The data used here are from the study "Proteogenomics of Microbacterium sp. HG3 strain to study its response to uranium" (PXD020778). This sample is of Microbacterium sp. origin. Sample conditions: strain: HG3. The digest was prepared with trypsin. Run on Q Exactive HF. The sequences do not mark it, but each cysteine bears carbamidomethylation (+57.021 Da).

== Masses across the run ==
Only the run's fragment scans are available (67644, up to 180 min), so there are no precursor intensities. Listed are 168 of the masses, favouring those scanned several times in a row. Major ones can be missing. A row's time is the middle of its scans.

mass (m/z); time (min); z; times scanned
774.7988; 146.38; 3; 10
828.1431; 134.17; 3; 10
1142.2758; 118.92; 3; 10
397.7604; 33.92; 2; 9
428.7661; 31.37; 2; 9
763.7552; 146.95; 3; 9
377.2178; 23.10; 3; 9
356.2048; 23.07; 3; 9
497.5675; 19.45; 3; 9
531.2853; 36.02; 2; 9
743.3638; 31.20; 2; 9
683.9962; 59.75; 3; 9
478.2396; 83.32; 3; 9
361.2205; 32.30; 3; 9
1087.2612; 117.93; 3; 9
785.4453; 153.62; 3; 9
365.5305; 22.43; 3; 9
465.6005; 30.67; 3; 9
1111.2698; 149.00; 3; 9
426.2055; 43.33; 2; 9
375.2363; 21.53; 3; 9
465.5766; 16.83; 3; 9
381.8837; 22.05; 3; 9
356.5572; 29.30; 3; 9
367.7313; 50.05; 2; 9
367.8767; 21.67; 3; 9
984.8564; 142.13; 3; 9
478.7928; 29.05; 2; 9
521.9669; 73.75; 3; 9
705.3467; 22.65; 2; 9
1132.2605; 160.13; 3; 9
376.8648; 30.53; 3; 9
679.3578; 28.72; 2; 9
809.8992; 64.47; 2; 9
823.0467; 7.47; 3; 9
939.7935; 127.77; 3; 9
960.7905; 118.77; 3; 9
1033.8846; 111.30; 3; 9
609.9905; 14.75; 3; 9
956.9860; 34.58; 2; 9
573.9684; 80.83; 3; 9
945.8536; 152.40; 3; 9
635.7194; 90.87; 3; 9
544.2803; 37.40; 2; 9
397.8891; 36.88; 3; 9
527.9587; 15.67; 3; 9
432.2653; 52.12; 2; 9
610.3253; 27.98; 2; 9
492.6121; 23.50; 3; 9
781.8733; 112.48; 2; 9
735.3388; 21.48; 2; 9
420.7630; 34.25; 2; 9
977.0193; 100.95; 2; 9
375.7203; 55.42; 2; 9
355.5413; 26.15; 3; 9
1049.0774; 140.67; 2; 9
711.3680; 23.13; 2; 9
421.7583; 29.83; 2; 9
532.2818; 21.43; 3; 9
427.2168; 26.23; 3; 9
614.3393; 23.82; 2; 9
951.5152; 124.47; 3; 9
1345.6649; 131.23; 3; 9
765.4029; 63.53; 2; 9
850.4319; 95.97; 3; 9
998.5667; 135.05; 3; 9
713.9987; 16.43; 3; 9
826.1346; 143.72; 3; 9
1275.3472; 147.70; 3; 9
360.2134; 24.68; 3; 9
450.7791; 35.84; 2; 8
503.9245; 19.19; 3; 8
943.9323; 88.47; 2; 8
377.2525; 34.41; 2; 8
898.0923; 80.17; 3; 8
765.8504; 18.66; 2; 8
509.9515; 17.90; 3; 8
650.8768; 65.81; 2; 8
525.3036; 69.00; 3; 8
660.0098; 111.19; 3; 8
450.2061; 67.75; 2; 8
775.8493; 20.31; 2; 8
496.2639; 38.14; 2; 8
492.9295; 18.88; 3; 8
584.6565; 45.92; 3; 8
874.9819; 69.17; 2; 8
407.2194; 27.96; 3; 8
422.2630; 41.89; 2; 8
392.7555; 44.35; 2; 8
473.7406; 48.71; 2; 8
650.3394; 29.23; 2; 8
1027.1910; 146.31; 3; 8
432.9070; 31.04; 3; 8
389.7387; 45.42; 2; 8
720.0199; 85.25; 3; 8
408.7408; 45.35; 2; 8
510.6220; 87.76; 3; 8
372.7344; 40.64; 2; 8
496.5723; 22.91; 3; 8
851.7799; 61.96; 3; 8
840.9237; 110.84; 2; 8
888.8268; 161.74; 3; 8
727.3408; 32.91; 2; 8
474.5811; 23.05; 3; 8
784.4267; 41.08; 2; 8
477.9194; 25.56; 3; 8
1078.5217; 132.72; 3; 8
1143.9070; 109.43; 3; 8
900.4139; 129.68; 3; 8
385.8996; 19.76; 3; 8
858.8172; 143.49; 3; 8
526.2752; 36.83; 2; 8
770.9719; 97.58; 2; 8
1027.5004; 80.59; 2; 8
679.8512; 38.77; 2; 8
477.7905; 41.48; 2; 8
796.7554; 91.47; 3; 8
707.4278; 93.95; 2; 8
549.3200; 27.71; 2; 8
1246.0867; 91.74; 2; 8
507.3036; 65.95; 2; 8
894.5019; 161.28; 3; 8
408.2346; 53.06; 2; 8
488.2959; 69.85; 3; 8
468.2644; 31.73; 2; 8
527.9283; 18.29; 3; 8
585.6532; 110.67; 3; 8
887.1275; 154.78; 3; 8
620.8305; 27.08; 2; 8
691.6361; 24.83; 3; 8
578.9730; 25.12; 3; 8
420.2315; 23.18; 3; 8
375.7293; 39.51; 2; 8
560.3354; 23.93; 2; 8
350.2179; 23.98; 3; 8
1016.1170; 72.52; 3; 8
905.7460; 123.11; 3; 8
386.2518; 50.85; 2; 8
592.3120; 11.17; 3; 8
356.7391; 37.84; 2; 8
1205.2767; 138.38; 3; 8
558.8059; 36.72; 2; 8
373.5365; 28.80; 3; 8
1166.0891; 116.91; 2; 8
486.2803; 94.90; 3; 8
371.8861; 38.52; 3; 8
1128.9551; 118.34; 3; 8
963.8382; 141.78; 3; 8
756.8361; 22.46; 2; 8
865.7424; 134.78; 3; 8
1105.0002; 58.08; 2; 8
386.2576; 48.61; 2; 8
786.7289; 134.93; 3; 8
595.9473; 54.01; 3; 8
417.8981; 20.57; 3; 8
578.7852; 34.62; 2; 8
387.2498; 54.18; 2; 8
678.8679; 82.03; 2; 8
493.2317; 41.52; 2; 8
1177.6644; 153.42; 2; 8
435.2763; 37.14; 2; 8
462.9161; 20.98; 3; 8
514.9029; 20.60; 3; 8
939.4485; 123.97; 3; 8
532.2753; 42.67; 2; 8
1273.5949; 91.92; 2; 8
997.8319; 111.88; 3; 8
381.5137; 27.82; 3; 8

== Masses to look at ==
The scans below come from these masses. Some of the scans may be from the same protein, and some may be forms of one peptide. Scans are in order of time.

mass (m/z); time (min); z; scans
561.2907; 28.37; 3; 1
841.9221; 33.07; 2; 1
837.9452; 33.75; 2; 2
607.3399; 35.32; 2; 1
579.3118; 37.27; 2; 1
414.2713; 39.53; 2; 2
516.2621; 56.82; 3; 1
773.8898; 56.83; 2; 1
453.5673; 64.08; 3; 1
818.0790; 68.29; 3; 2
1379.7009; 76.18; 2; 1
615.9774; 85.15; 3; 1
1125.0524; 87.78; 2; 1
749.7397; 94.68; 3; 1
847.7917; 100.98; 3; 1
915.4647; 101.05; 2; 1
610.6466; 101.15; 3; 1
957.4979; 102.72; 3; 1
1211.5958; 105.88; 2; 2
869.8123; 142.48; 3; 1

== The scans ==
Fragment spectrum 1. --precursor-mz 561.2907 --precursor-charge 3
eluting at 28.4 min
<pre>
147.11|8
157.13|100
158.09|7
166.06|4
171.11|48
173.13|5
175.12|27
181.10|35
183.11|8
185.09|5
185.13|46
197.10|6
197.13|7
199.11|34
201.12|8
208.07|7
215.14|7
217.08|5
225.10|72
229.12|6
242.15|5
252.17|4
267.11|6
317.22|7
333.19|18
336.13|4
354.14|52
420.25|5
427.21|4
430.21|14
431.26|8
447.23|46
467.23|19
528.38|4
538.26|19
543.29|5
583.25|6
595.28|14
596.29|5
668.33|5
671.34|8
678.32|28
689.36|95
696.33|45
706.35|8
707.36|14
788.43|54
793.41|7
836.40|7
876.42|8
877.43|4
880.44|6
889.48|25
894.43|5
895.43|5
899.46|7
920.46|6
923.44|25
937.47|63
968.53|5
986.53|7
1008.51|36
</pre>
Peak assignments:
y6	689.36
b2	225.10
y7	788.43
b3	354.14
int. TP-28	171.11
y4	447.23
b7	696.33
int. TP-18	181.10
int. TP	199.11
b7-18	678.32
y1	175.12
y8	889.48
b5	538.26
b4	467.23
y3	333.19
y4-17	430.21
b6	595.28
b9-18	876.42
int. TV-18	183.11
y6-18	671.34
int. TV	201.12
y1-17	158.09
y9	986.53
a2	197.10
int. VE	229.12
int. HE	267.11
y5-17	543.29
int. TV-28	173.13
a7	668.33
b9+i	895.43
b9	894.43
b3-18	336.13
Candidate: SHEIAGTPTVEINGTR
Conf.: 0.99
Close rivals: none found
Probable second peptide in the scan: IAGSTNFNGIK (2+), giving y1 147.11, b2 185.13, b3 242.15, y3 317.22, y4 431.26, y9 937.47, y10 1008.51

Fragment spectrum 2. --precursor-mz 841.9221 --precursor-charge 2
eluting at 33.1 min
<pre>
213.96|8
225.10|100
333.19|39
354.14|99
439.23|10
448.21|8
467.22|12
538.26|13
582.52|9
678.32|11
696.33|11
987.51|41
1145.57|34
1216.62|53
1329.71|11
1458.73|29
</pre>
Against scan 1, the neutral mass is about 0.98 Da heavier. The peaks in common include scan 1's b2, b3, b4, b5, b7 and y3. Shifted by that mass: scan 1's y4 to 448.21, y9 to 987.51.
Peak assignments:
b2	225.10
b3	354.14
y12	1216.62
y9	987.51
y3	333.19
y11	1145.57
y14	1458.73
b5	538.26
b4	467.22
b7-18	678.32
y13	1329.71
b7	696.33
a4	439.23
y4	448.21
Candidate: SHEIAGTPTVEIN(+0.98)GTR
Conf.: 0.90
Close rivals: none found

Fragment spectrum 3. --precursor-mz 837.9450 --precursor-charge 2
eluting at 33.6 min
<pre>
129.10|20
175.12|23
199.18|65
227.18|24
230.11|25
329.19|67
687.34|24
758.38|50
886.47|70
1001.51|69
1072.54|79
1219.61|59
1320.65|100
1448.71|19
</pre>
Peak assignments:
y12	1320.65
y10	1072.54
y8	886.47
y9	1001.51
y3	329.19
a2	199.18
y11	1219.61
y7	758.38
int. QT	230.11
b2	227.18
y6	687.34
y1	175.12
y13	1448.71
Candidate: LLQTFADKAEQTPGR
Conf.: 0.99
Close rivals: none found

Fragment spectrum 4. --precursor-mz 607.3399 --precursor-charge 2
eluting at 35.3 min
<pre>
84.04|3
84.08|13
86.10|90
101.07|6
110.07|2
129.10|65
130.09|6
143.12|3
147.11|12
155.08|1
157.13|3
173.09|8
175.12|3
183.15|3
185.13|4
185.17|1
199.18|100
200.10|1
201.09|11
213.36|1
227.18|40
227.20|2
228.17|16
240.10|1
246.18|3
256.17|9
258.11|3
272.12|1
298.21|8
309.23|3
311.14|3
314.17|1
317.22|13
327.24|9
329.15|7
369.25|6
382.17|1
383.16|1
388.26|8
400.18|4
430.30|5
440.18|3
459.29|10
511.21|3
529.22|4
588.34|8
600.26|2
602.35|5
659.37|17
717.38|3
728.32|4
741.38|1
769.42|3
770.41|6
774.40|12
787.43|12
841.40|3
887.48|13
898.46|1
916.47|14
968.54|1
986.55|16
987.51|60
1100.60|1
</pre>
Peak assignments:
a2	199.18
immonium L/I	86.10
y1-18	129.10
y10	987.51
b2	227.18
y7	659.37
y9	916.47
y3	317.22
immonium K-17	84.08
y8	787.43
y1	147.11
int. AE	201.09
y5	459.29
y4	388.26
y6	588.34
int. AE-28	173.09
b3	298.21
int. AEQ	329.15
y8-17	770.41
y1-17	130.09
immonium Q	101.07
int. AEQA	400.18
int. IA	185.13
int. AEQ-18	311.14
int. IA-28	157.13
immonium E-18	84.04
y8-18	769.42
int. EQ	258.11
y11	1100.60
int. AEA	272.12
y9-18	898.46
int. IAE	314.17
int. QA	200.10
int. EQ-18	240.10
Candidate: LIAEQAEAAGIK
Conf.: 0.90
Close rivals: none found
From: ABC transporter substrate-binding protein (NMQ05_11900, A0ACD4B389, Microbacterium maritypicum)

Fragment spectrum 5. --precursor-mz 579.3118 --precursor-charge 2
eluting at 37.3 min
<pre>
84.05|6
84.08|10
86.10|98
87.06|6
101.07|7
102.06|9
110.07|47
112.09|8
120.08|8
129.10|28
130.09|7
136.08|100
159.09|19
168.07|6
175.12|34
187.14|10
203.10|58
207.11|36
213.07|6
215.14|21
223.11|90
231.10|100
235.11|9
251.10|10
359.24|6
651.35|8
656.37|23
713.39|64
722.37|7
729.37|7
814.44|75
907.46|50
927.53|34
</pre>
Peak assignments:
b2	231.10
immonium L/I	86.10
y8	814.44
y7	713.39
a2	203.10
y9	927.53
y1	175.12
y6	656.37
int. IT	215.14
int. IT-28	187.14
immonium E	102.06
immonium R-17	112.09
y3	359.24
immonium E-18	84.05
Candidate: TEITGPEALAR
Conf.: 0.99
Close rivals: none found
From: General stress protein (MLI01_13670, A0A4Y4B6Y3, Microbacterium maritypicum)

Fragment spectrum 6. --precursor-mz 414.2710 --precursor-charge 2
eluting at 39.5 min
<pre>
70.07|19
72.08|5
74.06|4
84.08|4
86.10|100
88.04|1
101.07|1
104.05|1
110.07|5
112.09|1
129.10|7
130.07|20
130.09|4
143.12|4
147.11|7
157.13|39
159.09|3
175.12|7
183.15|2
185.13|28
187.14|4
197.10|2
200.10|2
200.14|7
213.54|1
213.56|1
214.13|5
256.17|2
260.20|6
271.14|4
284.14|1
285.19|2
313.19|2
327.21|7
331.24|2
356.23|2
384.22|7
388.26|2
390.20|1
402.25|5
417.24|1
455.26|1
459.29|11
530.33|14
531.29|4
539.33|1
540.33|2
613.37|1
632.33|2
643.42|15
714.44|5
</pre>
Peak assignments:
immonium L/I	86.10
a2	157.13
b2	185.13
y7	643.42
y6	530.33
y5	459.29
y1-18	129.10
y1	147.11
y2	260.20
int. AAGA	271.14
y1-17	130.09
immonium K-17	84.08
int. ALA	256.17
y4	388.26
int. LAAG	313.19
int. AAG	200.10
y3	331.24
Candidate: LALAAGALK
Conf.: 0.99
Close rivals: none found
From: General stress protein (MLI01_13670, A0A4Y4B6Y3, Microbacterium maritypicum)

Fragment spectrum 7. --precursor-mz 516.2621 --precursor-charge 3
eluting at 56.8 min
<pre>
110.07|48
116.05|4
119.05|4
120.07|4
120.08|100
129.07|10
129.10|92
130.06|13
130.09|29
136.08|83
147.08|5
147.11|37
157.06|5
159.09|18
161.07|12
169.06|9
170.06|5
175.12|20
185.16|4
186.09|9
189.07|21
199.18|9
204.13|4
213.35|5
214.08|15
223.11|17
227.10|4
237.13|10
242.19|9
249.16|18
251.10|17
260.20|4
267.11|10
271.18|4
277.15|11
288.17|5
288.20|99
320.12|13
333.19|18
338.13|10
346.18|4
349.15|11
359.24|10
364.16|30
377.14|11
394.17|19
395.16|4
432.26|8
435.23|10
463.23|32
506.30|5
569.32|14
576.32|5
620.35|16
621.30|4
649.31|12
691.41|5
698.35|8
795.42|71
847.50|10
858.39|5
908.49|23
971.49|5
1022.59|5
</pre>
Peak assignments:
y1-18	129.10
immonium Y	136.08
y6	795.42
immonium H	110.07
y1	147.11
int. PEHV	463.23
int. PEH	364.16
y1-17	130.09
y7	908.49
b2	189.07
immonium W	159.09
y2	333.19
y4	569.32
int. SSY-18	320.12
a2	161.07
int. PEHVW	649.31
int. SSY	338.13
y3	432.26
y5	698.35
Candidate: MGSSYILPEHVWK
Conf.: 0.99
Close rivals: none found
From: ABC transporter substrate-binding protein (NMQ05_11900, A0ACD4B389, Microbacterium maritypicum)

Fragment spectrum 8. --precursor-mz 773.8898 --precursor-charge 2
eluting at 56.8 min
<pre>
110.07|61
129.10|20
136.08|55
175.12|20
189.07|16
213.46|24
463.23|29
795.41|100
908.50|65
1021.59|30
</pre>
The same neutral mass as scan 7, at another charge and at about the same time. Recurring here: scan 7's b2, y6 and y7.
Peak assignments:
y6	795.41
y7	908.50
immonium H	110.07
immonium Y	136.08
y8	1021.59
int. PEHV	463.23
y1-18	129.10
b2	189.07
Candidate: MGSSYILPEHVWK
Conf.: 0.90
Close rivals: none found
From: ABC transporter substrate-binding protein (NMQ05_11900, A0ACD4B389, Microbacterium maritypicum)

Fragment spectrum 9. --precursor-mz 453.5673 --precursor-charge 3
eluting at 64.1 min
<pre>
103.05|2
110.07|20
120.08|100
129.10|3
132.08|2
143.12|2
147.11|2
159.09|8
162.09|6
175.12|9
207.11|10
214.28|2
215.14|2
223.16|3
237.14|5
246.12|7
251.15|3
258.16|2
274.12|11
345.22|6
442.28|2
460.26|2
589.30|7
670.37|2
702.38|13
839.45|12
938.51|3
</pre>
Peak assignments:
immonium F	120.08
immonium H	110.07
y6	702.38
y7	839.45
int. SW	274.12
a2	207.11
y1	175.12
immonium W	159.09
y5	589.30
int. SW-28	246.12
y3	345.22
int. VH	237.14
int. HI-28	223.16
int. HI	251.15
y8	938.51
y4	460.26
Candidate: FSWVHIEDVAR
Conf.: 0.99
Close rivals: none found
From: DUF1731 domain-containing protein (PWF71_12100, A0AAJ5SGW4, Microbacterium maritypicum)

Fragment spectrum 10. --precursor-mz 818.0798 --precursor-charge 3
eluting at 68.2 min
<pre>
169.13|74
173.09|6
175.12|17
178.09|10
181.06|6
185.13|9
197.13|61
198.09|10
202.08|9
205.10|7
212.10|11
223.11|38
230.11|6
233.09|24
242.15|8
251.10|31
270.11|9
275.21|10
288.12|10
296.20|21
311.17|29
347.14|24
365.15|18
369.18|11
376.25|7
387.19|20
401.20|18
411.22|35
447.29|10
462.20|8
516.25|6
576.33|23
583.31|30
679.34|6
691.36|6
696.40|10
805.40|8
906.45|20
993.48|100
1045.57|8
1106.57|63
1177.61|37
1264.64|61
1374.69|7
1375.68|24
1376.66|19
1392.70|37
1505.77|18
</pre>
Peak assignments:
y9	993.48
int. PV-28	169.13
y10	1106.57
int. PV	197.13
y12	1264.64
a2	223.11
y13	1392.70
y11	1177.61
int. PVVD	411.22
b2	251.10
int. PVVDTA	583.31
int. NPV	311.17
b2-18	233.09
b3-18	347.14
y13-17	1375.68
y5	576.33
int. PVV	296.20
int. VDTA	387.19
y8	906.45
int. DTAI	401.20
y14	1505.77
b3	365.15
int. NP	212.10
y4	447.29
int. DTA	288.12
y2	275.21
int. DTA-18	270.11
int. AI	185.13
int. SN	202.08
int. IQ	242.15
y7	805.40
b4	462.20
y3	376.25
y13-18	1374.69
y6	691.36
int. TA	173.09
Candidate: YSNPVVDTAIQSAISTNDEATKK
Conf.: 0.99
Close rivals: none found
From: ABC transporter substrate-binding protein (NMQ05_11900, A0ACD4B389, Microbacterium maritypicum)

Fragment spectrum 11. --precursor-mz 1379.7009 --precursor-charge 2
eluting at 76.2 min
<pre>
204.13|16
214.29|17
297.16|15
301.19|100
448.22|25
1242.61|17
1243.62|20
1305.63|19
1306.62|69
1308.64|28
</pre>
Peak assignments:
y3	301.19
y4	448.22
y2	204.13
int. PQA	297.16
Candidate: LLASGPQAGFGEINLPAMQAGSSIM(+15.99)PGK
Conf.: 0.55
Close rivals: something else [0.45]

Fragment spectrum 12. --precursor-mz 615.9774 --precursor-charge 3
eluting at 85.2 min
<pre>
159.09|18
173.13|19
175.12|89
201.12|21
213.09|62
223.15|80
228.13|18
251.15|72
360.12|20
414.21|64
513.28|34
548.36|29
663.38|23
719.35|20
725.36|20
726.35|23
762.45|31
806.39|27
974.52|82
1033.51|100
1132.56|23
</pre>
Peak assignments:
y1	175.12
y8	974.52
a2	223.15
b2	251.15
b3	414.21
int. PD	213.09
b4	513.28
y6	762.45
y4	548.36
y5	663.38
b6	725.36
int. PDM(+15.99)	360.12
Candidate: HLYVPDM(+15.99)PDVDLFLR
Conf.: 0.99
Close rivals: none found

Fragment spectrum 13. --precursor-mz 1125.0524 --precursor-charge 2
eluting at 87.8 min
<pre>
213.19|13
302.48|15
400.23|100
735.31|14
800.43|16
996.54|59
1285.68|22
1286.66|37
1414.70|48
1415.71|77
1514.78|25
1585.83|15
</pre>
Peak assignments:
y4	400.23
y14+i	1415.71
y10	996.54
y14	1414.70
y13	1285.68
y8	800.43
b7	735.31
Candidate: DWFGGTAVESTTPVGTEIPAGR as its M+1 isotope
Conf.: 0.90
Close rivals: none found
From: ABC transporter substrate-binding protein (NMQ05_11900, A0ACD4B389, Microbacterium maritypicum)

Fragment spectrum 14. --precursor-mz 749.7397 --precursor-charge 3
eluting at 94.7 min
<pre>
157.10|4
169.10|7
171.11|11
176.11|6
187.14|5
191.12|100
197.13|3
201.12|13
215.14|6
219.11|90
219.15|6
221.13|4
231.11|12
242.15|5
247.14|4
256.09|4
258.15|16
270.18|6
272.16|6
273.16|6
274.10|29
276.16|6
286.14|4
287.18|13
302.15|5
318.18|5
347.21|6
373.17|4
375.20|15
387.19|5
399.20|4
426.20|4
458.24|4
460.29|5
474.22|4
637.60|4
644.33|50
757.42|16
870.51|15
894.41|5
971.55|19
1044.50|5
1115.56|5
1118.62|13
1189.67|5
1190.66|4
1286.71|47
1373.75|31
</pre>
Peak assignments:
a2	191.12
b2	219.11
y5	644.33
y11	1286.71
y12	1373.75
int. TGD	274.10
y8	971.55
y6	757.42
y2-18	258.15
y7	870.51
b4	375.20
int. IS	201.12
y9	1118.62
int. GL	171.11
int. PA	169.10
y2	276.16
int. GLT	272.16
a4	347.21
int. VGL	270.18
int. FV-28	219.15
int. LT	215.14
int. LTGD	387.19
b3	318.18
y10	1189.67
int. LT-28	187.14
int. GDI	286.14
int. VG	157.10
y3-18	373.17
int. FV	247.14
int. LT-18	197.13
Candidate: AFVGLTGDISPAFTLLPRDEK
Conf.: 0.99
Close rivals: none found
From: ABC transporter substrate-binding protein (NMQ05_11900, A0ACD4B389, Microbacterium maritypicum)

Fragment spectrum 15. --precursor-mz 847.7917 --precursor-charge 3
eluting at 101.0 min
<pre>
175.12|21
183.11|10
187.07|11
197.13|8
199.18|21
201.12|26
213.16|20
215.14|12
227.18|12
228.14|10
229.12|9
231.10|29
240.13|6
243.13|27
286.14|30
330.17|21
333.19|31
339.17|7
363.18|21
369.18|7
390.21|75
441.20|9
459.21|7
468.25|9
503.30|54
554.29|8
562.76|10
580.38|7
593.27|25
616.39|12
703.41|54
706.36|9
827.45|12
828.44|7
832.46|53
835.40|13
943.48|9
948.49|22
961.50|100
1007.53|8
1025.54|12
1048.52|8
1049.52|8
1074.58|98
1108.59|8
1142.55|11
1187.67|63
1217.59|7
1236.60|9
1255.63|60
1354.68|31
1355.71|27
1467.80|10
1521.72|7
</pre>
Peak assignments:
y8	961.50
y9	1074.58
y3	390.21
y10	1187.67
b13	1255.63
y6	703.41
y4	503.30
y7	832.46
y2	333.19
b14	1354.68
int. SPT	286.14
int. TE	231.10
int. LE	243.13
int. SI	201.12
int. LL-28	199.18
int. TEV	330.17
int. VL	213.16
b11	1025.54
y5	616.39
b9	827.45
int. LL	227.18
int. LE-28	215.14
int. SI-18	183.11
b15	1467.80
b3	228.14
int. EV	229.12
y8-18	943.48
b11-18	1007.53
b12-18	1108.59
int. LEES	459.21
Candidate: IGGAGLRDSPTTEVLLEESILGWK
Conf.: 0.99
Close rivals: none found

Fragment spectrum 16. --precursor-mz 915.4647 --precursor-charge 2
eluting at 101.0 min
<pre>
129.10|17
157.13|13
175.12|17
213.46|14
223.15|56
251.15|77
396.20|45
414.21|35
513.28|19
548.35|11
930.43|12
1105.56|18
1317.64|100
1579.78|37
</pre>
Relative to scan 12, the neutral mass is about 16.00 Da lighter. The peaks in common include scan 12's b2, b3, b4, y1 and y4.
Peak assignments:
y11	1317.64
b2	251.15
a2	223.15
b3-18	396.20
y13	1579.78
b3	414.21
b4	513.28
y9	1105.56
y1	175.12
y4	548.35
Candidate: HLYVPDMPDVDLFLR
Conf.: 0.90
Close rivals: none found

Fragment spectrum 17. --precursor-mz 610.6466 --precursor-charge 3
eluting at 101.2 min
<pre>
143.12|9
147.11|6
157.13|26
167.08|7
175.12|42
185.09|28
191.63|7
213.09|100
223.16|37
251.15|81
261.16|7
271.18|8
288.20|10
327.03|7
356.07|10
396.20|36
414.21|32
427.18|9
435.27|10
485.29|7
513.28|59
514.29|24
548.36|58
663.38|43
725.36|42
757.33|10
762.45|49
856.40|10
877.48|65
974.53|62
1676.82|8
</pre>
The same neutral mass as scan 16, in a different charge state and at about the same time. Shared peaks include that scan's b2, b3, b4, y1 and y4.
Peak assignments:
int. PD	213.09
b2	251.15
y7	877.48
y8	974.53
b4	513.28
y4	548.36
y6	762.45
y5	663.38
b6	725.36
y1	175.12
a2	223.16
b3-18	396.20
b3	414.21
int. PD-28	185.09
b7	856.40
y3	435.27
y2	288.20
int. PDVD	427.18
y2-17	271.18
a4	485.29
int. LF	261.16
Candidate: HLYVPDMPDVDLFLR
Conf.: 0.99
Close rivals: none found

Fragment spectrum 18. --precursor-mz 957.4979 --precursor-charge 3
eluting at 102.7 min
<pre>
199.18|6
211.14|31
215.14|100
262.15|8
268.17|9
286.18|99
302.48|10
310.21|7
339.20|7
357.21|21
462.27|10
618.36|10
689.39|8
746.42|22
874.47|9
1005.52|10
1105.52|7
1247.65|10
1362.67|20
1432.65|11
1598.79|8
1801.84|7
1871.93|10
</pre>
Peak assignments:
b2	215.14
b3	286.18
int. PI	211.14
y8	746.42
b4	357.21
y13	1362.67
y6	618.36
y10	1005.52
y12	1247.65
y4	462.27
b3-18	268.17
y9	874.47
y15	1598.79
y2	262.15
y7	689.39
int. PIV	310.21
b4-18	339.20
Candidate: TIAAPIVNAFASDHVDELMQGAGVSLSR as its M+1 isotope
Conf.: 0.85
Close rivals: something else [0.15]
From: Aldo/keto reductase (PWF71_09635, A0AAJ5SJL3, Microbacterium maritypicum)

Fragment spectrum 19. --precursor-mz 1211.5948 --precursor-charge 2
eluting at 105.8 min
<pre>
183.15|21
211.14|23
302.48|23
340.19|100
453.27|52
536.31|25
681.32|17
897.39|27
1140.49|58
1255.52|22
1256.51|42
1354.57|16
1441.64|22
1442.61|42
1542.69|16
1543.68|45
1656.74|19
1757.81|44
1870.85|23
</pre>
Peak assignments:
int. PLE	340.19
y10	1140.49
int. PLEL	453.27
y8	897.39
y11	1255.52
y13	1441.64
y6	681.32
y12	1354.57
y14	1542.69
Candidate: GGVPLELTLTSVDGWTDYNDAAK
Conf.: 0.90
Close rivals: none found
From: ABC transporter substrate-binding protein (NMQ05_11900, A0ACD4B389, Microbacterium maritypicum)

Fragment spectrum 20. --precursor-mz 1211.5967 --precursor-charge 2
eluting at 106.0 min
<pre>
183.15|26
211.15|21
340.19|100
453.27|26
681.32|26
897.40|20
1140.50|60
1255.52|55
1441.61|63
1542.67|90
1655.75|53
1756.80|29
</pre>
The same precursor as scan 19 and at about the same time. Recurring here: that scan's y6, y8, y10, y11, y13 and y14.
Peak assignments:
int. PLE	340.19
y14	1542.67
y13	1441.61
y10	1140.50
y11	1255.52
y15	1655.75
y16	1756.80
int. PL-28	183.15
y6	681.32
int. PLEL	453.27
int. PL	211.15
y8	897.40
Candidate: GGVPLELTLTSVDGWTDYNDAAK
Conf.: 0.90
Close rivals: none found
From: ABC transporter substrate-binding protein (NMQ05_11900, A0ACD4B389, Microbacterium maritypicum)

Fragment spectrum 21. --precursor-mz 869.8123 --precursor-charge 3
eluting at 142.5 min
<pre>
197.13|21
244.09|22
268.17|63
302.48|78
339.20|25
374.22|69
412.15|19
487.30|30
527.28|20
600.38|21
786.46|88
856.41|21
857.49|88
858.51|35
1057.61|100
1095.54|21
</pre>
Peak assignments:
y9	1057.61
y6	786.46
y7	857.49
y3	374.22
int. APV	268.17
y4	487.30
int. APVA	339.20
int. DQ	244.09
int. PV	197.13
y5	600.38
b8	856.41
b11-18	1095.54
b5	527.28
Candidate: ALDQVAEEVSAPVAAVSIAWLLAQR
Conf.: 0.90
Close rivals: none found
From: Aldo/keto reductase (PWF71_09635, A0AAJ5SJL3, Microbacterium maritypicum)

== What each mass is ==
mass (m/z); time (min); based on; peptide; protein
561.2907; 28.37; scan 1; SHEIAGTPTVEINGTR; -
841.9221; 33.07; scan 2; SHEIAGTPTVEIN(+0.98)GTR; -
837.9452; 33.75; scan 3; LLQTFADKAEQTPGR; -
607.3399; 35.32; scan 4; LIAEQAEAAGIK; ABC transporter substrate-binding protein (A0ACD4B389)
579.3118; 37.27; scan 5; TEITGPEALAR; General stress protein (A0A4Y4B6Y3)
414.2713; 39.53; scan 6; LALAAGALK; General stress protein (A0A4Y4B6Y3)
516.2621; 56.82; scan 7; MGSSYILPEHVWK; ABC transporter substrate-binding protein (A0ACD4B389)
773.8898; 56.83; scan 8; MGSSYILPEHVWK; ABC transporter substrate-binding protein (A0ACD4B389)
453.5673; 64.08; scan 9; FSWVHIEDVAR; DUF1731 domain-containing protein (A0AAJ5SGW4)
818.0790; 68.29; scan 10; YSNPVVDTAIQSAISTNDEATKK; ABC transporter substrate-binding protein (A0ACD4B389)
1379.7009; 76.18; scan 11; LLASGPQAGFGEINLPAMQAGSSIM(+15.99)PGK (uncertain); -
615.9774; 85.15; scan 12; HLYVPDM(+15.99)PDVDLFLR; -
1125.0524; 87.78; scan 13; DWFGGTAVESTTPVGTEIPAGR as its M+1 isotope; ABC transporter substrate-binding protein (A0ACD4B389)
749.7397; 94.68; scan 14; AFVGLTGDISPAFTLLPRDEK; ABC transporter substrate-binding protein (A0ACD4B389)
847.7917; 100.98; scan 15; IGGAGLRDSPTTEVLLEESILGWK; -
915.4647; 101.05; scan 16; HLYVPDMPDVDLFLR; -
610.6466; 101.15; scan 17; HLYVPDMPDVDLFLR; -
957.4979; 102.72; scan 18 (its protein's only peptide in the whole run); TIAAPIVNAFASDHVDELMQGAGVSLSR as its M+1 isotope; Aldo/keto reductase (A0AAJ5SJL3) (rests on one peptide)
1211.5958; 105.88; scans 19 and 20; GGVPLELTLTSVDGWTDYNDAAK; ABC transporter substrate-binding protein (A0ACD4B389)
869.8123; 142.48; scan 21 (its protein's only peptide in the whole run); ALDQVAEEVSAPVAAVSIAWLLAQR; Aldo/keto reductase (A0AAJ5SJL3) (rests on one peptide)

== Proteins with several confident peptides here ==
- Scans 4, 7, 8, 10, 13, 14, 19 and 20: 6 peptides of ABC transporter substrate-binding protein (NMQ05_11900, A0ACD4B389, Microbacterium maritypicum). These scans cover residues 167-179, 314-334, 373-407, 448-469 and 475-497 of its 562 residues.
- Scans 5 and 6: 2 peptides of General stress protein (MLI01_13670, A0A4Y4B6Y3, Microbacterium maritypicum). These scans cover residues 2-12 and 139-147 of its 167 residues.
- Scans 18 and 21: 2 peptides of Aldo/keto reductase (PWF71_09635, A0AAJ5SJL3, Microbacterium maritypicum). These scans cover residues 279-331 of its 342 residues.